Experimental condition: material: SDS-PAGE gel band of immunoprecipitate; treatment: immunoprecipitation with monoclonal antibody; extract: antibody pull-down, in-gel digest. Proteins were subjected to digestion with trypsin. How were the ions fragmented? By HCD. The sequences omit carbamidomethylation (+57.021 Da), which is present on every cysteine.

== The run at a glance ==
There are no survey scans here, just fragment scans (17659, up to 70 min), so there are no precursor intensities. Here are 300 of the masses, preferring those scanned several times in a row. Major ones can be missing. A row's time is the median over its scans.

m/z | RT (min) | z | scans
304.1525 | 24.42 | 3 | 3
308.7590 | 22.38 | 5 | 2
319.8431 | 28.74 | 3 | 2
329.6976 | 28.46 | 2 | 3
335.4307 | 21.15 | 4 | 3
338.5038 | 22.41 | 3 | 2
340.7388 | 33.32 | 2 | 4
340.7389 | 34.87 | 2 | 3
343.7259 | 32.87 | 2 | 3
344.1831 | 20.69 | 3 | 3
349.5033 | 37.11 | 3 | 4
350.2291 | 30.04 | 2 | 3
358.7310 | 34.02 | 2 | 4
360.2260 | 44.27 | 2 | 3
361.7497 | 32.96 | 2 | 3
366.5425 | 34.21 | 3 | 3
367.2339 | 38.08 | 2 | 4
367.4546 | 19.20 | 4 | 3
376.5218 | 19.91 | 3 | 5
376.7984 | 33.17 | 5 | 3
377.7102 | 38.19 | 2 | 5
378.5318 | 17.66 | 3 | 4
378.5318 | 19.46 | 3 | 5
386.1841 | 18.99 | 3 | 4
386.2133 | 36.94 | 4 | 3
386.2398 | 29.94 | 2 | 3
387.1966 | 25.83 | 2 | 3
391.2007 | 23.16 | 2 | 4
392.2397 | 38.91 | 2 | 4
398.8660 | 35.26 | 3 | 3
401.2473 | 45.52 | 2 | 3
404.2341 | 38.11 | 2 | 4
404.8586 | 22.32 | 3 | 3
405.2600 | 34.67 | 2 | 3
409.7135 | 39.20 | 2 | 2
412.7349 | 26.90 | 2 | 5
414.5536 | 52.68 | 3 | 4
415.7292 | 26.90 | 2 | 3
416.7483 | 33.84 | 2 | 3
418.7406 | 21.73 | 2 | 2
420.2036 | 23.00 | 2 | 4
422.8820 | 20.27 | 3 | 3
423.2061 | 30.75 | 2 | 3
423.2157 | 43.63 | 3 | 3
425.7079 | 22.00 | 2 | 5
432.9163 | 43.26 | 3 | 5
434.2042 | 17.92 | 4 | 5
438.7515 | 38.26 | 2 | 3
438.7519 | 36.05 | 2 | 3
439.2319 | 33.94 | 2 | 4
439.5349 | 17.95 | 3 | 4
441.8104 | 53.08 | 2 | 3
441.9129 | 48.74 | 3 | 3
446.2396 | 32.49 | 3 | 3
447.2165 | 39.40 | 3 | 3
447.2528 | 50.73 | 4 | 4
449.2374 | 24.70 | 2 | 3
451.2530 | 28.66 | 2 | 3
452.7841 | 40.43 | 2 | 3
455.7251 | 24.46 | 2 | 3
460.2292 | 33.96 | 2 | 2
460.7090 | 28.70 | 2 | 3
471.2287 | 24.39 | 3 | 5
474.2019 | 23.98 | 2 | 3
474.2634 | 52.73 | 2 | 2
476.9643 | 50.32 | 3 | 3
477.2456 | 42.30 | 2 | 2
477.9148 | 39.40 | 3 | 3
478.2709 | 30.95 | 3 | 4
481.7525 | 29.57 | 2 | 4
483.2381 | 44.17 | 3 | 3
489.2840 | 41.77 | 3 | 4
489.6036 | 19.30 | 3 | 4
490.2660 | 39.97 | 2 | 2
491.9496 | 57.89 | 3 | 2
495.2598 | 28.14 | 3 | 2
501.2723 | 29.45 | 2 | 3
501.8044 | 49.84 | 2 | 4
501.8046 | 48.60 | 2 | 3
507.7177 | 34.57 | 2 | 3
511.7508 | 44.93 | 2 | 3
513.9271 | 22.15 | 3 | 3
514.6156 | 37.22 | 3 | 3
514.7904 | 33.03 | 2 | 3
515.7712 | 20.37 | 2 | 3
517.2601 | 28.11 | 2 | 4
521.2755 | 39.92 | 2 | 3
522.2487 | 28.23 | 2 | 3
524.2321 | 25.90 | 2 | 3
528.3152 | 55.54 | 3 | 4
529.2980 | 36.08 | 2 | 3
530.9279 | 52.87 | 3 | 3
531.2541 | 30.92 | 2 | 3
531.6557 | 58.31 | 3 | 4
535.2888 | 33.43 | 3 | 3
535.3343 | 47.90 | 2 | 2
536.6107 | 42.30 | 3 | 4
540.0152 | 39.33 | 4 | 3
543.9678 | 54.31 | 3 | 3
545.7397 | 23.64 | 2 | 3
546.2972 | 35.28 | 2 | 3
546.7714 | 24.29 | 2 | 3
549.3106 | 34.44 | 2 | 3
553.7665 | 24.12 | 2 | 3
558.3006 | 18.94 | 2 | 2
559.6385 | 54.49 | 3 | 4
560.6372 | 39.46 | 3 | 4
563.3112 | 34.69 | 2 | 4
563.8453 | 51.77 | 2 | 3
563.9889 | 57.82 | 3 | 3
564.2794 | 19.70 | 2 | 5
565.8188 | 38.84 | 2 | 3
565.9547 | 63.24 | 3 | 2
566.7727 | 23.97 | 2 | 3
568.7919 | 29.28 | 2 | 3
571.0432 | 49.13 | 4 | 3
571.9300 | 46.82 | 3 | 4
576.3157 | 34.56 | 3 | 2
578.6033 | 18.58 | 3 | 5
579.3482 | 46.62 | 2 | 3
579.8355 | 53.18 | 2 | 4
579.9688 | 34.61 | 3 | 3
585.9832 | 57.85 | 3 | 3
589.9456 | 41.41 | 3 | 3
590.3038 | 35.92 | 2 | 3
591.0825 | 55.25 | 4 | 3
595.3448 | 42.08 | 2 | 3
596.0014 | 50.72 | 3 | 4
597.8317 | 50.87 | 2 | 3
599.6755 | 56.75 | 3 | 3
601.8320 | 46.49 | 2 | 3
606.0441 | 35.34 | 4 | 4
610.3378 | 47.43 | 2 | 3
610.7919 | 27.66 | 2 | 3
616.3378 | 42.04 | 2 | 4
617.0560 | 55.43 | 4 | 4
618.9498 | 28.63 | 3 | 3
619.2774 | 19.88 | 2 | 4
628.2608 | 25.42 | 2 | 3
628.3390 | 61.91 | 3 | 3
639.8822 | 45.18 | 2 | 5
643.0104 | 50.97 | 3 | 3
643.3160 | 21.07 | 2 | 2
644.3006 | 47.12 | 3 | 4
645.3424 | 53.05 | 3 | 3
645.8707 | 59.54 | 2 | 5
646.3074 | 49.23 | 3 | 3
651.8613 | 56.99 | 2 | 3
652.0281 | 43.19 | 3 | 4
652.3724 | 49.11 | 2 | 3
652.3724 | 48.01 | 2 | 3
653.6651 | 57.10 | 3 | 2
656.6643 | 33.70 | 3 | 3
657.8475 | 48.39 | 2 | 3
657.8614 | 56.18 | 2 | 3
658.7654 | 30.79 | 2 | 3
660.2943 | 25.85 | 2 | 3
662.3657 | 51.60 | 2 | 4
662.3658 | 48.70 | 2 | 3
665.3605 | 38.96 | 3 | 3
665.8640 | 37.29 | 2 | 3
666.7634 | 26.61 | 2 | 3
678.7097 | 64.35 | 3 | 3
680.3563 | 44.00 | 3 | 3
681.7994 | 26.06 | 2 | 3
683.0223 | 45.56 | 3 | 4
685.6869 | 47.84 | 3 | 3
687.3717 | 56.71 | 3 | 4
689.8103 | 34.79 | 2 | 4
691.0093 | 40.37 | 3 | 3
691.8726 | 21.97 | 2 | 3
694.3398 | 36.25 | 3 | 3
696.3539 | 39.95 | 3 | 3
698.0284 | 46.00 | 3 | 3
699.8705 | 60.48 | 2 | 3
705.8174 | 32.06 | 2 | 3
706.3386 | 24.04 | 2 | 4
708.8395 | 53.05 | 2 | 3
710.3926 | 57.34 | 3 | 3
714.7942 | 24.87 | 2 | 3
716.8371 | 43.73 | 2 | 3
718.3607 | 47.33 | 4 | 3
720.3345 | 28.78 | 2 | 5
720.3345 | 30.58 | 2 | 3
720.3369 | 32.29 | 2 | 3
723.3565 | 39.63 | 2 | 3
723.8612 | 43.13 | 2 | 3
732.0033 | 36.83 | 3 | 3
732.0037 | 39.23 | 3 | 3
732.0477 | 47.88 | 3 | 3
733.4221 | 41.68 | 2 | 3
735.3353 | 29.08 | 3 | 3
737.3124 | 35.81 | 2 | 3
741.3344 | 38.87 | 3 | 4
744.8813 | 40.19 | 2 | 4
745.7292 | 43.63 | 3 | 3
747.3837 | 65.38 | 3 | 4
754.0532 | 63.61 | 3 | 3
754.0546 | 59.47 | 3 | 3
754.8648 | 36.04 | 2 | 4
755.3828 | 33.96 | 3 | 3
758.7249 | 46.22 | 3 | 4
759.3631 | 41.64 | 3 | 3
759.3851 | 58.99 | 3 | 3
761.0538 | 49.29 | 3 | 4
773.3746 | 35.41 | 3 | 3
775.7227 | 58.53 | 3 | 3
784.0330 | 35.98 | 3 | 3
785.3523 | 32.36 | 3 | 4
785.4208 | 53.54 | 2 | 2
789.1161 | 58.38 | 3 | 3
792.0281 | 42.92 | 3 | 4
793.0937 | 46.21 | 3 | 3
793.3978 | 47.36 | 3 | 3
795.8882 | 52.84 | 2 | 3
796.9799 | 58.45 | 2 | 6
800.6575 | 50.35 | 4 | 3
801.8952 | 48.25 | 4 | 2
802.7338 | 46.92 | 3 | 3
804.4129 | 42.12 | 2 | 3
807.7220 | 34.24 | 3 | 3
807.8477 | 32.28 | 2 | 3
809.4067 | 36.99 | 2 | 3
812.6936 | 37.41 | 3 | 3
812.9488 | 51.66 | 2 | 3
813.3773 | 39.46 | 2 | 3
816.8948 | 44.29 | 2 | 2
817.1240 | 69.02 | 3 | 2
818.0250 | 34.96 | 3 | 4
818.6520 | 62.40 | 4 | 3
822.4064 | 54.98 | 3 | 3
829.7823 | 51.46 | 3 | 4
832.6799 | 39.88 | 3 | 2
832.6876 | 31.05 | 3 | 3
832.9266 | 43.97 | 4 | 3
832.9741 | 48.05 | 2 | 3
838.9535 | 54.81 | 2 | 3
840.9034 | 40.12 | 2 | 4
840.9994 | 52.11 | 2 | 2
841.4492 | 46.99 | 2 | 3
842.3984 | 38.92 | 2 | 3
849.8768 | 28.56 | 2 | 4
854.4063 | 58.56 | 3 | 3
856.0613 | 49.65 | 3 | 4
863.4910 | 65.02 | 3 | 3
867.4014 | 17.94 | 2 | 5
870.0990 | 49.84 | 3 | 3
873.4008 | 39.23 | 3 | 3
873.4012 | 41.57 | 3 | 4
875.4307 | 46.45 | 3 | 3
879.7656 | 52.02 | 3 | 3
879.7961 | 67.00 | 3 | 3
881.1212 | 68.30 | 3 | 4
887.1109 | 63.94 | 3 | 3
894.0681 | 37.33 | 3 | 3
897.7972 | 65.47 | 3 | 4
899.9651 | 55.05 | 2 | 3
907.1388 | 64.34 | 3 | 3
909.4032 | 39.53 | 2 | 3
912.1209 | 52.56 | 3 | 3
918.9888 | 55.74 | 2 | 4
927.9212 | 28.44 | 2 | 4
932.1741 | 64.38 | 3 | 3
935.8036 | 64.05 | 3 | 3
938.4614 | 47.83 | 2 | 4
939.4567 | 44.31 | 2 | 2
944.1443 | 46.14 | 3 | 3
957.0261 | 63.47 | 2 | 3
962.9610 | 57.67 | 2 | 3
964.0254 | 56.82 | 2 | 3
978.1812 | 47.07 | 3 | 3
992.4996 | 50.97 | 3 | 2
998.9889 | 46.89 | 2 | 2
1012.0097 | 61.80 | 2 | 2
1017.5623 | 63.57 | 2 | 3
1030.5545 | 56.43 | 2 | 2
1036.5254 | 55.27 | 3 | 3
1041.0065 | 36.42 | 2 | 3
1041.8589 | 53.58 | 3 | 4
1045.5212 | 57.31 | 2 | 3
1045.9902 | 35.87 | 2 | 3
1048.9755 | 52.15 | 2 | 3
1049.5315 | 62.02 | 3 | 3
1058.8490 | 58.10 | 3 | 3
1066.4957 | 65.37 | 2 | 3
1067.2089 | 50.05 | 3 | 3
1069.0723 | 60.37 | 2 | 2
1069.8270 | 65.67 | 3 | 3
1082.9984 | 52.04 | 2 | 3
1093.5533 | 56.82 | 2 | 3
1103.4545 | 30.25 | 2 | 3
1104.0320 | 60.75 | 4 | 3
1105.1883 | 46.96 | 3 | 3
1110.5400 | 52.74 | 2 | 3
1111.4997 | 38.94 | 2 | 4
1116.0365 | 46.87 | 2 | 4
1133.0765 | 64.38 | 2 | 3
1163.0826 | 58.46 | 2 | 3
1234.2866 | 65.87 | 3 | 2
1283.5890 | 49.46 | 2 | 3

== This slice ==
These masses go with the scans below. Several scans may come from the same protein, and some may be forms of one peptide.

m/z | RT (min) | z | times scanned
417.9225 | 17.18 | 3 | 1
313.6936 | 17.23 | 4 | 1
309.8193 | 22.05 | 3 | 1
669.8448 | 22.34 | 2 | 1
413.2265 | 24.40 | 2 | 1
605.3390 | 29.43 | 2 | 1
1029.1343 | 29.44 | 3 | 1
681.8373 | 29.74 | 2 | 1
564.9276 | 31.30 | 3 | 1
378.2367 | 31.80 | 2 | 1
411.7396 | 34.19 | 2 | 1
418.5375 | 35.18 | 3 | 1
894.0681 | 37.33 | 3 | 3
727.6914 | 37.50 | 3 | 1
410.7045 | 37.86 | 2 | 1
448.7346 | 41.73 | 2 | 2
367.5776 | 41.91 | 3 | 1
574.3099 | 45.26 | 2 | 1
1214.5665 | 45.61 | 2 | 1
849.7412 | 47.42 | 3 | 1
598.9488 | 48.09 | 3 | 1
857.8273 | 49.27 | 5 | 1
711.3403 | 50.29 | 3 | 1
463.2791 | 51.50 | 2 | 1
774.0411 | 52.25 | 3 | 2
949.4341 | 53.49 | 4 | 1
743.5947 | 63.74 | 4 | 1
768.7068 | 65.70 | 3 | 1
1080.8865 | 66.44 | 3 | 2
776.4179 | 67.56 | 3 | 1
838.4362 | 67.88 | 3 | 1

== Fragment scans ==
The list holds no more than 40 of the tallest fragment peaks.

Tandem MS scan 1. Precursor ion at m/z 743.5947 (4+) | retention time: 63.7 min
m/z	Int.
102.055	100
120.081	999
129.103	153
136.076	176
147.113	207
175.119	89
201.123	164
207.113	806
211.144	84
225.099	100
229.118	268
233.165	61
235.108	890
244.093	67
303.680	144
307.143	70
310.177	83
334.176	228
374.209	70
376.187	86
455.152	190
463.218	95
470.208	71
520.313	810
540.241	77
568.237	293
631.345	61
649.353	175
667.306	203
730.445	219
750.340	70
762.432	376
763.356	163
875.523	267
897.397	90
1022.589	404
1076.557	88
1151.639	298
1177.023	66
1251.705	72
Assignments:
| m/z | ion |
|---|---|
| 147.113 | y1 +K |
| 307.143 | y2 +C |
| 470.208 | y3 +Y |
| 763.356 | y6 +GHV |
| 1076.557 | y9 +SLL |
| 225.099 | b2 +SH |
| 455.152 | b4 +DD |
| 568.237 | b5 +I |
| 667.306 | b6 +V |
| 897.397 | b8 +TE |
| 129.103 | y1-H2O |
| 750.340 | b7-H2O |
| 540.241 | a5 |
| 102.055 | E immonium |
| 120.081 | F immonium |
| 136.076 | Y immonium |
Interpretation: SHDDIVTEFGDSACFTLSLLGHVYCK (strong)
Protein: Cell division cycle protein 27 homolog (CDC27, P30260, Homo sapiens)

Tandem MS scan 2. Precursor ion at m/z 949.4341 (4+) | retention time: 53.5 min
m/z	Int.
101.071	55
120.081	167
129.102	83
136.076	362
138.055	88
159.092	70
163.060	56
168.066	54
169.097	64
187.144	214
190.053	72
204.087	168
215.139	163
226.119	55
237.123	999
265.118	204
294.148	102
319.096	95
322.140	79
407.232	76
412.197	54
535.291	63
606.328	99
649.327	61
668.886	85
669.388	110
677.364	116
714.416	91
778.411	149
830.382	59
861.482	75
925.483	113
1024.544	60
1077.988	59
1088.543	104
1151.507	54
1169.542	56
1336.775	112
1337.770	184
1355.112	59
Assignments:
| m/z | ion |
|---|---|
| 294.148 | y2 +M(ox)K |
| 407.232 | y3 +L |
| 535.291 | y4 +Q |
| 606.328 | y5 +A |
| 677.364 | y6 +A |
| 778.411 | y7 +T |
| 925.483 | y8 +F |
| 1088.543 | y9 +Y |
| 265.118 | b2 +TY |
| 322.140 | b3 +G |
| 129.102 | y1-H2O |
| 714.416 | y7-CH4SO |
| 861.482 | y8-CH4SO |
| 1024.544 | y9-CH4SO |
| 237.123 | a2 |
| 169.097 | internal PA |
| 226.119 | internal GPA |
| 412.197 | internal GPAW |
| 101.071 | Q immonium |
| 120.081 | F immonium |
| 136.076 | Y immonium |
| 159.092 | W immonium |
Interpretation: TYGPAWIAYGHSFAVESEHDQAM(ox)AAYFTAAQLM(ox)K (strong)
Protein: Cell division cycle protein 16 homolog (CDC16, Q13042, Homo sapiens)

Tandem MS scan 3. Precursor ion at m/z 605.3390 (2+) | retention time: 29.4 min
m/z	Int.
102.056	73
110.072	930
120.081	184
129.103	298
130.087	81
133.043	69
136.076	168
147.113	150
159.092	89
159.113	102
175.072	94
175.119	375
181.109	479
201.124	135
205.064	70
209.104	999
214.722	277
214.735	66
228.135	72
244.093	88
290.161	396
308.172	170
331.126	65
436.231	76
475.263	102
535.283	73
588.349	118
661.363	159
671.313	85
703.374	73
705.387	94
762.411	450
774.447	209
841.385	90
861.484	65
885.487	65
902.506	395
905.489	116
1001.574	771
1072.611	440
Assignments:
| m/z | ion |
|---|---|
| 175.119 | y1 +R |
| 661.363 | y6 |
| 774.447 | y7 +L |
| 902.506 | y8 +Q |
| 1001.574 | y9 +V |
| 1072.611 | y10 +A |
| 209.104 | b2 +HA |
| 308.172 | b3 +V |
| 436.231 | b4 +Q |
| 885.487 | y8-NH3 |
| 290.161 | b3-H2O |
| 181.109 | a2 |
| 201.124 | internal VT |
| 228.135 | internal VQ |
| 110.072 | H immonium |
Interpretation: HAVQLNVTATR (very strong)
Protein: Fatty acyl-CoA reductase 2 (FAR2, Q96K12, Homo sapiens)

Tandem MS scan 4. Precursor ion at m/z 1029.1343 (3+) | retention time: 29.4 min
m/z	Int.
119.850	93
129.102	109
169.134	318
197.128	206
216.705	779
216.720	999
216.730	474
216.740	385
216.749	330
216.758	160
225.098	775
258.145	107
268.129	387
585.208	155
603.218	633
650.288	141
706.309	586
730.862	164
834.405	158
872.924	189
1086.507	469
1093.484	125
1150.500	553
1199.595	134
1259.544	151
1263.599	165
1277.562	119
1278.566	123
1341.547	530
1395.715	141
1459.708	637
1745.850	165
Assignments:
| m/z | ion |
|---|---|
| 706.309 | y6 |
| 834.405 | y7 +K |
| 1093.484 | y10 +GSD |
| 1150.500 | y11 +G |
| 1263.599 | y12 +I |
| 1459.708 | y14 +PV |
| 872.924 | y17++ +PST |
| 225.098 | b2 +SH |
| 603.218 | b6 |
| 1341.547 | b15 |
| 129.102 | y1-H2O |
| 258.145 | y2-H2O |
| 1086.507 | y11-CH4SO |
| 1199.595 | y12-CH4SO |
| 1395.715 | y14-CH4SO |
| 585.208 | b6-H2O |
| 169.134 | internal PV-CO |
| 197.128 | internal PV |
Interpretation: SHM(ox)SGSPGPGGSNTAPSTPVIGGSDKPGM(ox)EEK (strong)
Protein: Extended synaptotagmin-2 (ESYT2, A0FGR8, Homo sapiens)

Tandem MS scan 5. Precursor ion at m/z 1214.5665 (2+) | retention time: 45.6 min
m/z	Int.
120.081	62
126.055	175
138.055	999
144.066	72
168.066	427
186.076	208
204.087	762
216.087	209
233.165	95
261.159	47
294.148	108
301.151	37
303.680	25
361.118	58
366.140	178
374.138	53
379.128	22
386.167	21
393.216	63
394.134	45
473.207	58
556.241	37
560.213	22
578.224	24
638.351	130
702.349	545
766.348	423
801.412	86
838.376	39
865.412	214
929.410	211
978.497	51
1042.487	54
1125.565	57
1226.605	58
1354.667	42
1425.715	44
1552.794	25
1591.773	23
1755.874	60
Assignments: no ion series assigned
Interpretation: no confident match

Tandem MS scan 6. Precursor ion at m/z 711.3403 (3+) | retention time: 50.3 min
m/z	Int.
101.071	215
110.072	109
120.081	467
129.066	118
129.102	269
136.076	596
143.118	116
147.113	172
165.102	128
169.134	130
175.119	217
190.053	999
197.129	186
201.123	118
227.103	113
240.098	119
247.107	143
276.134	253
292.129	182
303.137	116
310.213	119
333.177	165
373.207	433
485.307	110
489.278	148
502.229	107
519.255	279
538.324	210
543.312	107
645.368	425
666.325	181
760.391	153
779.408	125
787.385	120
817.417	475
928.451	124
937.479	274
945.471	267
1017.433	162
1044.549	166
Assignments:
| m/z | ion |
|---|---|
| 147.113 | y1 +K |
| 333.177 | y3 +AD |
| 519.255 | y4 +W |
| 666.325 | y5 +F |
| 779.408 | y6 +L |
| 937.479 | y8 +SA |
| 292.129 | b2 +QY |
| 129.102 | y1-H2O |
| 502.229 | b4-H2O |
| 101.071 | a1 |
| 120.081 | F immonium |
| 136.076 | Y immonium |
Interpretation: QYLDQQQYQSALFWADK (strong)
Protein: Cell division cycle protein 16 homolog (CDC16, Q13042, Homo sapiens)

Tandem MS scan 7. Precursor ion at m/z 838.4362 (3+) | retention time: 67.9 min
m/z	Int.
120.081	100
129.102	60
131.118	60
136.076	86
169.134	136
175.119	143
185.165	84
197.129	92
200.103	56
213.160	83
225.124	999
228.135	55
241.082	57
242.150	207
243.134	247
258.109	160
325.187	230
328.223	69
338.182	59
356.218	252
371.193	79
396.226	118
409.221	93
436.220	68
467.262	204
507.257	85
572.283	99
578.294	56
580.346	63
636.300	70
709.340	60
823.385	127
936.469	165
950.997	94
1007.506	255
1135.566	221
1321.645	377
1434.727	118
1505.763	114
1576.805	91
Assignments:
| m/z | ion |
|---|---|
| 175.119 | y1 +R |
| 338.182 | y2 +Y |
| 409.221 | y3 +A |
| 572.283 | y4 +Y |
| 709.340 | y5 +H |
| 823.385 | y6 +N |
| 936.469 | y7 +L |
| 1007.506 | y8 +A |
| 1135.566 | y9 +Q |
| 1321.645 | y10 +W |
| 1434.727 | y11 +I |
| 1505.763 | y12 +A |
| 1576.805 | y13 +A |
| 950.997 | y16++ +PVQ |
| 243.134 | b2 +(ac)-TV |
| 356.218 | b3 +L |
| 225.124 | b2-H2O |
| 328.223 | a3 |
| 169.134 | internal PV-CO |
| 185.165 | internal VL-CO |
| 197.129 | internal PV |
| 200.103 | internal QA |
| 213.160 | internal VL |
| 228.135 | internal VQ |
| 242.150 | internal LQ |
| 258.109 | internal QE |
| 325.187 | internal PVQ |
| 371.193 | internal LQE |
| 396.226 | internal PVQA |
| 467.262 | internal PVQAA |
| 580.346 | internal PVQAAI |
| 136.076 | Y immonium |
Interpretation: (ac)-TVLQEPVQAAIWQALNHYAYR (very strong)
Protein: Cell division cycle protein 27 homolog (CDC27, P30260, Homo sapiens)

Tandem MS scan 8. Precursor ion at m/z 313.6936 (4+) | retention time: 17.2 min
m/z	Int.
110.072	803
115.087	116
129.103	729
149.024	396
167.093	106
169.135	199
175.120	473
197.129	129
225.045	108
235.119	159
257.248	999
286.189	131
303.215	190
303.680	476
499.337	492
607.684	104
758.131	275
Assignments:
| m/z | ion |
|---|---|
| 175.120 | y1 +R |
| 303.215 | y2 +K |
| 499.337 | y4 +PV |
| 286.189 | y2-NH3 |
Interpretation: KDGKPVQPVKR (strong)
Protein: Zinc finger matrin-type protein 2 (ZMAT2, Q96NC0, Homo sapiens)

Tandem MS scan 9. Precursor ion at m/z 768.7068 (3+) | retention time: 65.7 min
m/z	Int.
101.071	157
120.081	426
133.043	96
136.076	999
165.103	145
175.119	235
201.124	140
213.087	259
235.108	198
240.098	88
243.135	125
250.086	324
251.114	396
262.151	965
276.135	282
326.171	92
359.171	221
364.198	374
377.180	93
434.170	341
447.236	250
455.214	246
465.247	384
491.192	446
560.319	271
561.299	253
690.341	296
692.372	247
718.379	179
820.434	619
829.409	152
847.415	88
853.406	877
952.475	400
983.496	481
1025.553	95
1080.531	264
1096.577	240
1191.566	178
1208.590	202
Assignments:
| m/z | ion |
|---|---|
| 250.086 | y2 +CA |
| 434.170 | y4 +PS |
| 491.192 | y5 +G |
| 276.135 | b2 +FQ |
| 377.180 | b3 +T |
| 718.379 | b6 +IDI |
| 847.415 | b7 +E |
| 359.171 | b3-H2O |
| 829.409 | b7-H2O |
| 326.171 | internal PDI |
| 455.214 | internal DIEP |
| 101.071 | Q immonium |
| 120.081 | F immonium |
| 133.043 | C(cam) immonium |
Interpretation: FQTIDIEPDIEALLSQGPSCA (strong)
Protein: Glutathione peroxidase 1 (GPX1, P07203, Homo sapiens)

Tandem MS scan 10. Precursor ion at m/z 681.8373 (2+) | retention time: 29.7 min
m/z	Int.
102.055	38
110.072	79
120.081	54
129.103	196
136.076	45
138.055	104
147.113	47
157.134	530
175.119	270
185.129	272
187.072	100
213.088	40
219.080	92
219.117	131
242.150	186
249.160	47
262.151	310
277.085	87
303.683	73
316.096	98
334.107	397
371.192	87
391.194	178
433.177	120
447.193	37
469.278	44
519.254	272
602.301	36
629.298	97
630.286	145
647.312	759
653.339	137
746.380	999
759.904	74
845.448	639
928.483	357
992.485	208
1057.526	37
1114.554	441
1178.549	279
Assignments:
| m/z | ion |
|---|---|
| 175.119 | y1 +R |
| 262.151 | y2 +S |
| 391.194 | y3 +E |
| 519.254 | y4 +Q |
| 647.312 | y5 +Q |
| 746.380 | y6 +V |
| 845.448 | y7 +V |
| 992.485 | y8 +M(ox) |
| 1178.549 | y10 +GE |
| 185.129 | b2 +AL |
| 242.150 | b3 +G |
| 371.192 | b4 +E |
| 629.298 | y5-H2O |
| 630.286 | y5-NH3 |
| 928.483 | y8-CH4SO |
| 1057.526 | y9-CH4SO |
| 1114.554 | y10-CH4SO |
| 157.134 | a2 |
| 187.072 | internal GE |
| 277.085 | internal EM(ox) |
| 316.096 | internal GEM(ox)-H2O |
| 334.107 | internal GEM(ox) |
| 433.177 | internal GEM(ox)V |
| 447.193 | internal LGEM(ox) |
| 102.055 | E immonium |
Interpretation: ALGEM(ox)VVQQESR (very strong)
Protein: Fatty acyl-CoA reductase 2 (FAR2, Q96K12, Homo sapiens)

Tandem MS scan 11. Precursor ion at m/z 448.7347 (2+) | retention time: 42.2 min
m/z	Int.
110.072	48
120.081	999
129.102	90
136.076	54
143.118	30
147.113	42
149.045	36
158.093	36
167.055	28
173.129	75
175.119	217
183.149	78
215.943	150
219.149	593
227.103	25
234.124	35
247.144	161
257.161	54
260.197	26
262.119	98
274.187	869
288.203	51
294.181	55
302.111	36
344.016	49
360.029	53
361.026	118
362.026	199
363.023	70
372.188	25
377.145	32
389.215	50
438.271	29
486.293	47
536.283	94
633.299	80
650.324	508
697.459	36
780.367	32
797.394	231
Assignments:
| m/z | ion |
|---|---|
| 175.119 | y1 +R |
| 274.187 | y2 +V |
| 389.215 | y3 +D |
| 536.283 | y4 +F |
| 650.324 | y5 +N |
| 797.394 | y6 +F |
| 247.144 | b2 +VF |
| 158.093 | y1-NH3 |
| 257.161 | y2-NH3 |
| 372.188 | y3-NH3 |
| 633.299 | y5-NH3 |
| 780.367 | y6-NH3 |
| 219.149 | a2 |
| 234.124 | internal FN-CO |
| 262.119 | internal FN |
| 377.145 | internal NFD |
| 120.081 | F immonium |
Interpretation: VFNFDVR (very strong)
Protein: Fatty acyl-CoA reductase 2 (FAR2, Q96K12, Homo sapiens)

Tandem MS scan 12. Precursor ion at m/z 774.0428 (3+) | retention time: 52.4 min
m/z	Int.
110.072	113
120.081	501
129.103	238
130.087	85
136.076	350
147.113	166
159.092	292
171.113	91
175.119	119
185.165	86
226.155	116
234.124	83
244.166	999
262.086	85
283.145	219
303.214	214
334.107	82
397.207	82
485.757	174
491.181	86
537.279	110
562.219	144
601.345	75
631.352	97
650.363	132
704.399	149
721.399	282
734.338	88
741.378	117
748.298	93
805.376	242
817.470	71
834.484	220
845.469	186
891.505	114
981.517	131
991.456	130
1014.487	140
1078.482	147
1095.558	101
Assignments:
| m/z | ion |
|---|---|
| 147.113 | y1 +K |
| 244.166 | y2 +P |
| 734.338 | y6 |
| 805.376 | y7 +A |
| 991.456 | y8 +W |
| 1078.482 | y9 +S |
| 171.113 | b2 +LG |
| 537.279 | b5 +QTH |
| 650.363 | b6 +L |
| 721.399 | b7 +A |
| 834.484 | b8 +L |
| 981.517 | b9 +M(ox) |
| 1095.558 | b10 +N |
| 129.103 | y1-H2O |
| 130.087 | y1-NH3 |
| 226.155 | y2-H2O |
| 741.378 | y7-CH4SO |
| 1014.487 | y9-CH4SO |
| 262.086 | internal M(ox)N |
| 334.107 | internal AM(ox)D |
| 491.181 | internal M(ox)DLD |
| 110.072 | H immonium |
| 120.081 | F immonium |
| 159.092 | W immonium |
Interpretation: LGQTHLALM(ox)NFSWAM(ox)DLDPK (very strong)
Protein: Cell division cycle protein 27 homolog (CDC27, P30260, Homo sapiens)

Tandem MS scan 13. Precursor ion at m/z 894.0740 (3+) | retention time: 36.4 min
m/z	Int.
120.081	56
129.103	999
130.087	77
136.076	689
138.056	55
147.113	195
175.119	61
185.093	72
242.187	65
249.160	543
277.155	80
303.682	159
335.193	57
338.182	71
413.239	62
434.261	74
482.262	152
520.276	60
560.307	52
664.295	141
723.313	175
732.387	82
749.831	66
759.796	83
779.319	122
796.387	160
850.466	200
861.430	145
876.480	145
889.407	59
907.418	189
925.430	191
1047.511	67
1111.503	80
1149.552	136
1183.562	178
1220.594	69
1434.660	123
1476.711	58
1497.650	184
Assignments:
| m/z | ion |
|---|---|
| 147.113 | y1 +K |
| 434.261 | y4 +SSI |
| 796.387 | y7 +M(ox)SQ |
| 925.430 | y8 +E |
| 1111.503 | y9 +W |
| 1497.650 | y13 |
| 277.155 | b2 +YL |
| 520.276 | b4 +KD |
| 1183.562 | b10 |
| 129.103 | y1-H2O |
| 130.087 | y1-NH3 |
| 242.187 | y2-H2O |
| 732.387 | y7-CH4SO |
| 861.430 | y8-CH4SO |
| 907.418 | y8-H2O |
| 1047.511 | y9-CH4SO |
| 249.160 | a2 |
| 185.093 | internal PS |
| 120.081 | F immonium |
| 136.076 | Y immonium |
Interpretation: YLKDESGFKDPSSDWEM(ox)SQSSIK (strong)
Protein: Cell division cycle protein 16 homolog (CDC16, Q13042, Homo sapiens)

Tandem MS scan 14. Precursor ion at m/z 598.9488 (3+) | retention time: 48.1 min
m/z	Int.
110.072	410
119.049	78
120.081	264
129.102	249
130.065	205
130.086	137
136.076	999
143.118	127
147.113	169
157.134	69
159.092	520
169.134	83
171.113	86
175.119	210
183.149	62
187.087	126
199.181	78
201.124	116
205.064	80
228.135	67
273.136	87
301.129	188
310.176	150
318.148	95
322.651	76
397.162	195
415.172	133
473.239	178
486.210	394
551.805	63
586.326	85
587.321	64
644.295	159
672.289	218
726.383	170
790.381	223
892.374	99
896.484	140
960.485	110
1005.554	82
Assignments:
| m/z | ion |
|---|---|
| 147.113 | y1 +K |
| 310.176 | y2 +Y |
| 473.239 | y3 +Y |
| 586.326 | y4 +I |
| 790.381 | y6 +GM(ox) |
| 960.485 | y8 +GL |
| 301.129 | b2 +HY |
| 415.172 | b3 +N |
| 486.210 | b4 +A |
| 672.289 | b5 +W |
| 892.374 | b7 +YG |
| 129.102 | y1-H2O |
| 130.086 | y1-NH3 |
| 726.383 | y6-CH4SO |
| 896.484 | y8-CH4SO |
| 397.162 | b3-H2O |
| 273.136 | a2 |
| 644.295 | a5 |
| 143.118 | internal GL-CO |
| 171.113 | internal GL |
| 205.064 | internal GM(ox) |
| 228.135 | internal GLG |
| 318.148 | internal LGM(ox) |
| 110.072 | H immonium |
| 136.076 | Y immonium |
| 159.092 | W immonium |
Interpretation: HYNAWYGLGM(ox)IYYK (very strong)
Protein: Cell division cycle protein 27 homolog (CDC27, P30260, Homo sapiens)

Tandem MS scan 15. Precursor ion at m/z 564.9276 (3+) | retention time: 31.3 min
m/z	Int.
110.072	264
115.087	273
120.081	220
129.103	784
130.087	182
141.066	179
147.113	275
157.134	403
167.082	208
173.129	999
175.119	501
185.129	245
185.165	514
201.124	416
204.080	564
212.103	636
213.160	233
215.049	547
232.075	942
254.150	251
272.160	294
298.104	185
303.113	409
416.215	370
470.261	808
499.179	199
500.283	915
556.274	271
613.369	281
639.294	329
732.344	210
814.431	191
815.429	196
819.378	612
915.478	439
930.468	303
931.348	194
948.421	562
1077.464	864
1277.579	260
Assignments:
| m/z | ion |
|---|---|
| 147.113 | y1 +K |
| 416.215 | y4 +PGD |
| 732.344 | y6 +CR |
| 819.378 | y7 +S |
| 948.421 | y8 +E |
| 1077.464 | y9 +E |
| 232.075 | b2 +AC |
| 303.113 | b3 +A |
| 129.103 | y1-H2O |
| 130.087 | y1-NH3 |
| 204.080 | a2 |
| 254.150 | internal ALS-H2O |
| 272.160 | internal ALS |
Interpretation: ACALSIEESCRPGDK (very strong)
Protein: Succinate dehydrogenase [ubiquinone] flavoprotein subunit, mitochondrial (SDHA, P31040, Homo sapiens)

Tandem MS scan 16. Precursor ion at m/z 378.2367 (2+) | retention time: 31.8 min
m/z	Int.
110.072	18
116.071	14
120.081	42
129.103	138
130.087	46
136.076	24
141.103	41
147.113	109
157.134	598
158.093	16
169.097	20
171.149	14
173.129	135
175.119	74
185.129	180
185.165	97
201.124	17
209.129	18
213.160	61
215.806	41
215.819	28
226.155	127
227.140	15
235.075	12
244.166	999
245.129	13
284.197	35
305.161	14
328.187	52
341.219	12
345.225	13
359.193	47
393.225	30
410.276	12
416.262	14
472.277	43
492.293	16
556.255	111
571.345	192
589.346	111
Assignments:
| m/z | ion |
|---|---|
| 147.113 | y1 +K |
| 244.166 | y2 +P |
| 359.193 | y3 +D |
| 472.277 | y4 +I |
| 571.345 | y5 +V |
| 185.129 | b2 +AI |
| 284.197 | b3 +V |
| 129.103 | y1-H2O |
| 130.087 | y1-NH3 |
| 226.155 | y2-H2O |
| 227.140 | y2-NH3 |
| 157.134 | a2 |
| 185.165 | internal IV-CO |
| 213.160 | internal IV |
| 328.187 | internal VID |
Interpretation: AIVIDPK (very strong)
Protein: Cell division cycle protein 27 homolog (CDC27, P30260, Homo sapiens)

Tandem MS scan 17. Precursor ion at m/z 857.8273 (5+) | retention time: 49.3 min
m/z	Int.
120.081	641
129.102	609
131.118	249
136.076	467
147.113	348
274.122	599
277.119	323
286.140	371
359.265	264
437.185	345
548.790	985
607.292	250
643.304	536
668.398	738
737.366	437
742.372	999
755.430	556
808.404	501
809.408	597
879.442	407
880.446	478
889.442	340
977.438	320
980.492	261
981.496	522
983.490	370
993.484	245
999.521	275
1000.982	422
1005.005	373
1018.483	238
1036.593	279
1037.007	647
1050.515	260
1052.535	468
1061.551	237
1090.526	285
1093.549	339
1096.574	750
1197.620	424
Assignments:
| m/z | ion |
|---|---|
| 147.113 | y1 +K |
| 359.265 | y3 +VL |
| 668.398 | y6 +PPD |
| 755.430 | y7 +S |
| 999.521 | y9 +PM(ox) |
| 1096.574 | y10 +P |
| 548.790 | y10++ |
| 1197.620 | y11 +T |
| 993.484 | y17++ |
| 1037.007 | y18++ +S |
| 1093.549 | y19++ +I |
| 643.304 | b6 |
| 742.372 | b7 +V |
| 889.442 | b8 +F |
| 1018.483 | b9 +E |
| 1000.982 | b18++ |
| 1050.515 | b19++ +V |
| 129.102 | y1-H2O |
| 1005.005 | y18-CH4SO++ |
| 1061.551 | y19-CH4SO++ |
| 277.119 | internal FE |
| 120.081 | F immonium |
| 136.076 | Y immonium |
Interpretation: ADKQEAVFENLDKPGETQVISYEM(ox)LHVTPPM(ox)SPPDVLK (strong)
Protein: Sulfide:quinone oxidoreductase, mitochondrial (SQOR, Q9Y6N5, Homo sapiens)

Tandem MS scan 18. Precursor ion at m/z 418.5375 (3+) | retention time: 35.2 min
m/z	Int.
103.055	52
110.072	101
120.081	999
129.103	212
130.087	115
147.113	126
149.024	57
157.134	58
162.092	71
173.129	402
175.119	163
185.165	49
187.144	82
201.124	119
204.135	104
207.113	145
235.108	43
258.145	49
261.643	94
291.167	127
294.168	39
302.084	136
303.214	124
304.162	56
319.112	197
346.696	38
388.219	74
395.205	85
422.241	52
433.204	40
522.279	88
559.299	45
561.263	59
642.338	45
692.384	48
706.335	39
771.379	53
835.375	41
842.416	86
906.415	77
Assignments:
| m/z | ion |
|---|---|
| 147.113 | y1 +K |
| 422.241 | y3 +FQ |
| 559.299 | y4 +H |
| 706.335 | y5 +M(ox) |
| 835.375 | y6 +E |
| 906.415 | y7 +A |
| 235.108 | b2 +FS |
| 129.103 | y1-H2O |
| 130.087 | y1-NH3 |
| 258.145 | y2-NH3 |
| 642.338 | y5-CH4SO |
| 771.379 | y6-CH4SO |
| 842.416 | y7-CH4SO |
| 207.113 | a2 |
| 110.072 | H immonium |
| 120.081 | F immonium |
Interpretation: FSLAEM(ox)HFQK (very strong)
Protein: Cell division cycle protein 27 homolog (CDC27, P30260, Homo sapiens)

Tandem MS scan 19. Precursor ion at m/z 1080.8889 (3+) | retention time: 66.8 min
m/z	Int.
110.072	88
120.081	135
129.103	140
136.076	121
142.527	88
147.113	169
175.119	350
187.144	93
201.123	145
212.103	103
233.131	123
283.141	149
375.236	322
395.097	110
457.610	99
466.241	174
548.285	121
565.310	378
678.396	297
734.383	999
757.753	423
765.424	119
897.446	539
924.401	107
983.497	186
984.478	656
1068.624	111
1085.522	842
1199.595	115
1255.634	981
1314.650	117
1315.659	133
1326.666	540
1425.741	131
Assignments: no ion series assigned
Interpretation: none found

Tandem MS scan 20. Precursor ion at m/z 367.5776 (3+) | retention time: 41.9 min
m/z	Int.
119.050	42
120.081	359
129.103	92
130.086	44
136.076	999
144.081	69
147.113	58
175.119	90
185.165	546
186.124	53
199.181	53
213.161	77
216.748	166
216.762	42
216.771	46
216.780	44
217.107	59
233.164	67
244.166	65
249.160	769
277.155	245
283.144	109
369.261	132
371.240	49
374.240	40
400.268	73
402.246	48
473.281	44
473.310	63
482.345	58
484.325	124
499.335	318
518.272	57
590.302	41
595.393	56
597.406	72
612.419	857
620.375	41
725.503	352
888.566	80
Assignments:
| m/z | ion |
|---|---|
| 147.113 | y1 +K |
| 244.166 | y2 +P |
| 400.268 | y3 +R |
| 499.335 | y4 +V |
| 612.419 | y5 +L |
| 725.503 | y6 +I |
| 888.566 | y7 +Y |
| 213.161 | b2 +VI |
| 129.103 | y1-H2O |
| 130.086 | y1-NH3 |
| 595.393 | y5-NH3 |
| 185.165 | a2 |
| 249.160 | internal IY-CO |
| 277.155 | internal IY |
| 369.261 | internal LVR |
| 482.345 | internal ILVR |
| 136.076 | Y immonium |
Interpretation: VIYILVRPK (very strong)
Protein: Fatty acyl-CoA reductase 2 (FAR2, Q96K12, Homo sapiens)

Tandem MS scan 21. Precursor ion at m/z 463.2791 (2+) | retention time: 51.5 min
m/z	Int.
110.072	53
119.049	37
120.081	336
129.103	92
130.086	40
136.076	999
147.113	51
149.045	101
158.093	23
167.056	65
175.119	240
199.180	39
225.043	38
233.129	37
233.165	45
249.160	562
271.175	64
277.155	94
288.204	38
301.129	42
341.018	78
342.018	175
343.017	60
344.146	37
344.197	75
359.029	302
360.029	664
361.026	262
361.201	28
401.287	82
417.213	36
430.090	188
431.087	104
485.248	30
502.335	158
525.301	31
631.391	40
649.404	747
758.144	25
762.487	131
Assignments:
| m/z | ion |
|---|---|
| 175.119 | y1 +R |
| 288.204 | y2 +I |
| 401.287 | y3 +L |
| 502.335 | y4 +T |
| 649.404 | y5 +F |
| 762.487 | y6 +L |
| 277.155 | b2 +YL |
| 158.093 | y1-NH3 |
| 271.175 | y2-NH3 |
| 631.391 | y5-H2O |
| 249.160 | a2 |
| 120.081 | F immonium |
| 136.076 | Y immonium |
Interpretation: YLFTLIR (very strong)
Protein: Nuclear pore complex protein Nup107 (NUP107, P57740, Homo sapiens)

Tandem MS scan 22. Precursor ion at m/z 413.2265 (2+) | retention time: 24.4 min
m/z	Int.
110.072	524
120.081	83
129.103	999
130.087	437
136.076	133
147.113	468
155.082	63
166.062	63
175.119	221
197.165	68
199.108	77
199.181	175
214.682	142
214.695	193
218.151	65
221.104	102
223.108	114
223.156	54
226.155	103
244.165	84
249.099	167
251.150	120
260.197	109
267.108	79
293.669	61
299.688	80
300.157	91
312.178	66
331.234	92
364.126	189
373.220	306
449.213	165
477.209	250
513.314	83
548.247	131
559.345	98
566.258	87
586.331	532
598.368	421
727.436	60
Assignments:
| m/z | ion |
|---|---|
| 147.113 | y1 +K |
| 260.197 | y2 +I |
| 331.234 | y3 +A |
| 559.345 | y5 +DI |
| 267.108 | b2 +EH |
| 566.258 | b5 +DIA |
| 129.103 | y1-H2O |
| 130.087 | y1-NH3 |
| 249.099 | b2-H2O |
| 364.126 | b3-H2O |
| 477.209 | b4-H2O |
| 548.247 | b5-H2O |
| 300.157 | internal DIA |
| 110.072 | H immonium |
Interpretation: EHDIAIK (moderate)
Protein: Cell division cycle protein 27 homolog (CDC27, P30260, Homo sapiens), if the peptide is right

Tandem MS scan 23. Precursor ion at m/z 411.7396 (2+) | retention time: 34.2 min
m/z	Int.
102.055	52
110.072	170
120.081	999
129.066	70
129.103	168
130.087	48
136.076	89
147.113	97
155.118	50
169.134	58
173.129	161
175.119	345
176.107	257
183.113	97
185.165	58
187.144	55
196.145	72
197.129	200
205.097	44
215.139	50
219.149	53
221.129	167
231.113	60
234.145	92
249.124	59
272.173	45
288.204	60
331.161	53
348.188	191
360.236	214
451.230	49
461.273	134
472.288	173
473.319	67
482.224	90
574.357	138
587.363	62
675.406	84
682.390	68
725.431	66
Assignments:
| m/z | ion |
|---|---|
| 147.113 | y1 +K |
| 234.145 | y2 +S |
| 348.188 | y3 +N |
| 461.273 | y4 +I |
| 574.357 | y5 +I |
| 675.406 | y6 +T |
| 249.124 | b2 +FT |
| 129.103 | y1-H2O |
| 130.087 | y1-NH3 |
| 331.161 | y3-NH3 |
| 231.113 | b2-H2O |
| 221.129 | a2 |
| 187.144 | internal TI-CO |
| 197.129 | internal TI-H2O |
| 215.139 | internal TI |
| 120.081 | F immonium |
Interpretation: FTIINSK (very strong)
Protein: Embigin (EMB, Q6PCB8, Homo sapiens)

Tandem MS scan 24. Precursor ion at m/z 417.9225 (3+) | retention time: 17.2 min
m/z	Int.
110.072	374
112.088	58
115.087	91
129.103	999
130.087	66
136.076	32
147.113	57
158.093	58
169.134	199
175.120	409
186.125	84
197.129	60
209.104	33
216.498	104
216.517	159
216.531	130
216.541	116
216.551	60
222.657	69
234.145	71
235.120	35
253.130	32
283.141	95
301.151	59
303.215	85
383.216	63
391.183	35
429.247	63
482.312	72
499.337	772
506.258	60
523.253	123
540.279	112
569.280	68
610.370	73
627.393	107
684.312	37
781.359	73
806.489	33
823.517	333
The same neutral mass as scan 8, in a different charge state and at about the same time. Recurring here: scan 8's y1, y2 and y4.
Assignments:
| m/z | ion |
|---|---|
| 175.120 | y1 +R |
| 303.215 | y2 +K |
| 499.337 | y4 +PV |
| 627.393 | y5 +Q |
| 823.517 | y7 +PV |
| 301.151 | b3 +KDG |
| 429.247 | b4 +K |
| 158.093 | y1-NH3 |
| 482.312 | y4-NH3 |
| 610.370 | y5-NH3 |
| 806.489 | y7-NH3 |
| 283.141 | b3-H2O |
| 112.088 | R-NH3 immonium |
Interpretation: KDGKPVQPVKR (very strong)
Protein: Zinc finger matrin-type protein 2 (ZMAT2, Q96NC0, Homo sapiens)

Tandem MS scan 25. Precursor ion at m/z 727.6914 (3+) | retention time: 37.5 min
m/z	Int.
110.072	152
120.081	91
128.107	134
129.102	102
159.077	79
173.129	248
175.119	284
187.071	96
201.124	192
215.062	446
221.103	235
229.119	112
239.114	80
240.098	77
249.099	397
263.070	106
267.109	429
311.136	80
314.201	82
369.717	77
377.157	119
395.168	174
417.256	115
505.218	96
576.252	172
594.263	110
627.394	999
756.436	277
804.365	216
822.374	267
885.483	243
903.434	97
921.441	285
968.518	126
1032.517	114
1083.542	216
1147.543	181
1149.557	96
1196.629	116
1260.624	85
Assignments:
| m/z | ion |
|---|---|
| 175.119 | y1 +R |
| 417.256 | y3 +NK |
| 627.394 | y5 +PI |
| 314.201 | y5++ |
| 756.436 | y6 +E |
| 885.483 | y7 +E |
| 1032.517 | y8 +M(ox) |
| 1147.543 | y9 +D |
| 1260.624 | y10 +L |
| 267.109 | b2 +EH |
| 395.168 | b3 +Q |
| 594.263 | b5 +QA |
| 822.374 | b7 +LD |
| 921.441 | b8 +V |
| 1149.557 | b10 +LD |
| 369.717 | y6-H2O++ |
| 968.518 | y8-CH4SO |
| 1083.542 | y9-CH4SO |
| 1196.629 | y10-CH4SO |
| 249.099 | b2-H2O |
| 377.157 | b3-H2O |
| 505.218 | b4-H2O |
| 576.252 | b5-H2O |
| 804.365 | b7-H2O |
| 903.434 | b8-H2O |
| 239.114 | a2 |
| 201.124 | internal LD-CO |
| 229.119 | internal LD |
| 263.070 | internal DM(ox) |
| 110.072 | H immonium |
Interpretation: EHQQALDVLDM(ox)EEPINKR (very strong)
Protein: Cell division cycle protein 16 homolog (CDC16, Q13042, Homo sapiens)

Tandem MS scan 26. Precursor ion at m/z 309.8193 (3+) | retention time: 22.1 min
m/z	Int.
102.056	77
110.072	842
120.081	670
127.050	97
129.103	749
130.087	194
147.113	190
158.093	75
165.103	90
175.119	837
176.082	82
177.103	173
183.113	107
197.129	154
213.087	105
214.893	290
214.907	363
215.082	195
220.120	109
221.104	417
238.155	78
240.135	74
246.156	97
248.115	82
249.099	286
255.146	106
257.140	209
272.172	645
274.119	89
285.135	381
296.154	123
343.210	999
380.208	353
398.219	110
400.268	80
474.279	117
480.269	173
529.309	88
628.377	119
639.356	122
Assignments:
| m/z | ion |
|---|---|
| 175.119 | y1 +R |
| 272.172 | y2 +P |
| 343.210 | y3 +A |
| 158.093 | y1-NH3 |
| 255.146 | y2-NH3 |
| 240.135 | internal AAP |
Interpretation: QQPCAAPR (very weak)
Protein: Uncharacterized protein (A0A804N3P9, Zea mays), if the peptide is right

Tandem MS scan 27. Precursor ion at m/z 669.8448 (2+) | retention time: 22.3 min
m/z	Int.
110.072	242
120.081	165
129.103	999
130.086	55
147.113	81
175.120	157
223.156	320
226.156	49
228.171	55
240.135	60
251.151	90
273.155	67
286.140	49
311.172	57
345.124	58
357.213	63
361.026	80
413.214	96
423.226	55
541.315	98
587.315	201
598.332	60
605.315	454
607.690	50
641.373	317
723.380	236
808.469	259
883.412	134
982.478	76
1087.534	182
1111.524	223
Assignments:
| m/z | ion |
|---|---|
| 147.113 | y1 +K |
| 413.214 | y3 +HE |
| 723.380 | y6 +PNV |
| 883.412 | y7 +C |
| 982.478 | y8 +V |
| 1111.524 | y9 +E |
| 228.171 | b2 +VK |
| 357.213 | b3 +E |
| 129.103 | y1-H2O |
| 130.086 | y1-NH3 |
| 311.172 | internal PNV |
| 110.072 | H immonium |
Interpretation: VKEVCPNVHEK (very strong)
Protein: Fatty acyl-CoA reductase 2 (FAR2, Q96K12, Homo sapiens)

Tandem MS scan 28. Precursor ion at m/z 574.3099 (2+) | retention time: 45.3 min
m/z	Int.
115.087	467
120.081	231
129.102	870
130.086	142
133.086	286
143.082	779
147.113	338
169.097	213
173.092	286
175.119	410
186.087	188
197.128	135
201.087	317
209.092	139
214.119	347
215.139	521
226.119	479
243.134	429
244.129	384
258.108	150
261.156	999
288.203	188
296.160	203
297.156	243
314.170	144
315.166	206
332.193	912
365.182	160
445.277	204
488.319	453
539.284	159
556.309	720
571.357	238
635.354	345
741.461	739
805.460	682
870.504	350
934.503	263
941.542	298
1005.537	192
Assignments:
| m/z | ion |
|---|---|
| 175.119 | y1 +R |
| 288.203 | y2 +L |
| 488.319 | y4 +SL |
| 635.354 | y5 +M(ox) |
| 805.460 | y7 +GL |
| 934.503 | y8 +E |
| 1005.537 | y9 +A |
| 143.082 | b2 +AA |
| 214.119 | b3 +A |
| 571.357 | y5-CH4SO |
| 741.461 | y7-CH4SO |
| 870.504 | y8-CH4SO |
| 941.542 | y9-CH4SO |
| 115.087 | a2 |
| 258.108 | internal AEG |
Interpretation: AAAEGLM(ox)SLLR (very strong)
Protein: Cell division cycle protein 27 homolog (CDC27, P30260, Homo sapiens)

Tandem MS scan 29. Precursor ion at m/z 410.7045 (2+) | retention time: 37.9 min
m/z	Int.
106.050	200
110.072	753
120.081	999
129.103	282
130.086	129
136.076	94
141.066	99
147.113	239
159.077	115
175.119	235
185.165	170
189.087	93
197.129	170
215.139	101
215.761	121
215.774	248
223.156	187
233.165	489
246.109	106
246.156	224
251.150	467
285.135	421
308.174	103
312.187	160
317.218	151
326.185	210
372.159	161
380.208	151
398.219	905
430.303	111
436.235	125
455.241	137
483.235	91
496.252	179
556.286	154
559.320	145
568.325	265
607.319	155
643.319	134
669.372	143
Assignments:
| m/z | ion |
|---|---|
| 106.050 | y1 +S |
| 398.219 | b3 +LFH |
| 568.325 | b5 +LG |
| 189.087 | y2-CH4SO |
| 246.109 | y3-CH4SO |
| 496.252 | y5-CH4SO |
| 643.319 | y6-CH4SO |
| 380.208 | b3-H2O |
| 233.165 | a2 |
| 308.174 | internal HLG |
| 455.241 | internal FHLG |
| 110.072 | H immonium |
| 120.081 | F immonium |
Interpretation: LFHLGM(ox)S (very strong)
Protein: Sulfide:quinone oxidoreductase, mitochondrial (SQOR, Q9Y6N5, Homo sapiens)

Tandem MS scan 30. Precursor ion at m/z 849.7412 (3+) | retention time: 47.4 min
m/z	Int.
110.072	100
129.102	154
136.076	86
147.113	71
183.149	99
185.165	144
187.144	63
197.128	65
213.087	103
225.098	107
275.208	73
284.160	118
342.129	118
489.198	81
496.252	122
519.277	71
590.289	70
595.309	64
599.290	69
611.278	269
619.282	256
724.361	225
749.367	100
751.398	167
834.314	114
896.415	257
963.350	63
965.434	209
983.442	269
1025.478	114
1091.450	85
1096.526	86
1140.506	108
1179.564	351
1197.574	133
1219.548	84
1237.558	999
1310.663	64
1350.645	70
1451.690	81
Assignments:
| m/z | ion |
|---|---|
| 147.113 | y1 +K |
| 275.208 | y2 +K |
| 519.277 | y4 +DE |
| 749.367 | y6 +TE |
| 1025.478 | y8 +EF |
| 1140.506 | y9 +D |
| 1237.558 | y10 +P |
| 619.282 | y10++ |
| 1350.645 | y11 +I |
| 1451.690 | y12 +T |
| 225.098 | b2 +HS |
| 496.252 | b5 +TGI |
| 611.278 | b6 +D |
| 724.361 | b7 +I |
| 896.415 | b9 +GD |
| 983.442 | b10 +S |
| 1096.526 | b11 +L |
| 1197.574 | b12 +T |
| 599.290 | b12++ |
| 1310.663 | b13 +I |
| 129.102 | y1-H2O |
| 1219.548 | y10-H2O |
| 965.434 | b10-H2O |
| 1179.564 | b12-H2O |
| 590.289 | b12-H2O++ |
| 213.087 | internal PD |
| 342.129 | internal PDE |
| 489.198 | internal PDEF |
| 110.072 | H immonium |
Interpretation: HSTGIDIGDSLTIPDEFTEDEKK (very strong)
Protein: Mitochondrial adenyl nucleotide antiporter SLC25A24 (SLC25A24, Q6NUK1, Homo sapiens)

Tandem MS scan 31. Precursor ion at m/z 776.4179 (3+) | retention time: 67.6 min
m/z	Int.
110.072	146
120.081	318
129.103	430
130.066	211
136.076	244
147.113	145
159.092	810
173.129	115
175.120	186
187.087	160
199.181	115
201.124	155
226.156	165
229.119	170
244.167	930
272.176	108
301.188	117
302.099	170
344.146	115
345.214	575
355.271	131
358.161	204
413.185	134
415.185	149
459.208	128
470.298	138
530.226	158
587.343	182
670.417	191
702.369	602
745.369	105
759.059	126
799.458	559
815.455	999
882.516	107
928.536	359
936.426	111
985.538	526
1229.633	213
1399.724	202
Assignments:
| m/z | ion |
|---|---|
| 147.113 | y1 +K |
| 244.167 | y2 +P |
| 345.214 | y3 +T |
| 587.343 | y5 +EI |
| 702.369 | y6 +D |
| 815.455 | y7 +I |
| 928.536 | y8 +I |
| 1229.633 | y11 +DDA |
| 355.271 | b3 +KII |
| 470.298 | b4 +D |
| 670.417 | b6 +SL |
| 799.458 | b7 +E |
| 985.538 | b8 +W |
| 1399.724 | b12 |
| 129.103 | y1-H2O |
| 226.156 | y2-H2O |
| 173.129 | internal SL-CO |
| 201.124 | internal SL |
| 229.119 | internal ID |
| 302.099 | internal DDA |
| 344.146 | internal LDD |
| 358.161 | internal IDE |
| 415.185 | internal LDDA |
| 459.208 | internal DEIT |
| 530.226 | internal WLDD |
| 159.092 | W immonium |
Interpretation: KIIDSLEWLDDAIIDEITPK (very strong)
Protein: Fatty acyl-CoA reductase 2 (FAR2, Q96K12, Homo sapiens)

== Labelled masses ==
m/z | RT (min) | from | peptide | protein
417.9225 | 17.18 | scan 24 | KDGKPVQPVKR | ZMAT2
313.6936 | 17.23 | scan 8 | KDGKPVQPVKR | ZMAT2
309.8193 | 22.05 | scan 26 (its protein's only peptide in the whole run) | QQPCAAPR (only a guess) | Uncharacterized protein (A0A804N3P9), if the peptide is right (rests on one peptide)
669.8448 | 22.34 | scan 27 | VKEVCPNVHEK | FAR2
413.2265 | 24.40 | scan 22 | EHDIAIK (uncertain) | CDC27, if the peptide is right
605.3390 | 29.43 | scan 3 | HAVQLNVTATR | FAR2
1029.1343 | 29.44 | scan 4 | SHM(ox)SGSPGPGGSNTAPSTPVIGGSDKPGM(ox)EEK | ESYT2
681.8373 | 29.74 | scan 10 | ALGEM(ox)VVQQESR | FAR2
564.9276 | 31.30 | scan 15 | ACALSIEESCRPGDK | SDHA
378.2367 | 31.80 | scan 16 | AIVIDPK | CDC27
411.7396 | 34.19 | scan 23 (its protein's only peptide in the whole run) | FTIINSK | EMB (rests on one peptide)
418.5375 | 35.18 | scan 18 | FSLAEM(ox)HFQK | CDC27
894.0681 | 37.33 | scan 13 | YLKDESGFKDPSSDWEM(ox)SQSSIK | CDC16
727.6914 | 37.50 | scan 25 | EHQQALDVLDM(ox)EEPINKR | CDC16
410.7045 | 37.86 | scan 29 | LFHLGM(ox)S | SQOR
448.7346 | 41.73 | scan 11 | VFNFDVR | FAR2
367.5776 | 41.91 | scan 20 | VIYILVRPK | FAR2
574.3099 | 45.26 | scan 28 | AAAEGLM(ox)SLLR | CDC27
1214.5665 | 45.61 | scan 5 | unassigned | -
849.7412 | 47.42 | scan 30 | HSTGIDIGDSLTIPDEFTEDEKK | SLC25A24
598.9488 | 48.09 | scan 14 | HYNAWYGLGM(ox)IYYK | CDC27
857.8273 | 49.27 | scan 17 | ADKQEAVFENLDKPGETQVISYEM(ox)LHVTPPM(ox)SPPDVLK | SQOR
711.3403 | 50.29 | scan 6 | QYLDQQQYQSALFWADK | CDC16
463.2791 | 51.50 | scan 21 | YLFTLIR | NUP107
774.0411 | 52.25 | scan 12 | LGQTHLALM(ox)NFSWAM(ox)DLDPK | CDC27
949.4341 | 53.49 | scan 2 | TYGPAWIAYGHSFAVESEHDQAM(ox)AAYFTAAQLM(ox)K | CDC16
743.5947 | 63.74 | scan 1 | SHDDIVTEFGDSACFTLSLLGHVYCK | CDC27
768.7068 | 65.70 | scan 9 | FQTIDIEPDIEALLSQGPSCA | GPX1
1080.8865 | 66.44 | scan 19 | unassigned | -
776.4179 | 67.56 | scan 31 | KIIDSLEWLDDAIIDEITPK | FAR2
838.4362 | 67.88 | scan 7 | (ac)-TVLQEPVQAAIWQALNHYAYR | CDC27

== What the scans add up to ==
- Scans 1, 7, 12, 14, 16, 18 and 28: 7 peptides of Cell division cycle protein 27 homolog (CDC27, P30260, Homo sapiens). These scans cover residues 2-22, 102-127, 457-467, 634-647, 651-660, 695-701 and 750-769 of its 824 residues. Scan 22 may belong here too.
- Scans 2, 6, 13 and 25: 4 peptides of Cell division cycle protein 16 homolog (CDC16, Q13042, Homo sapiens). These scans cover residues 12-28, 85-102, 107-129 and 332-365 of its 620 residues.
- Scans 3, 10, 11, 20, 27 and 31: 6 peptides of Fatty acyl-CoA reductase 2 (FAR2, Q96K12, Homo sapiens). These scans cover residues 39-47, 68-78, 123-133, 176-195, 209-220 and 420-426 of its 515 residues.
- Scans 17 and 29: 2 peptides of Sulfide:quinone oxidoreductase, mitochondrial (SQOR, Q9Y6N5, Homo sapiens). These scans cover residues 268-305 and 444-450 of its 450 residues.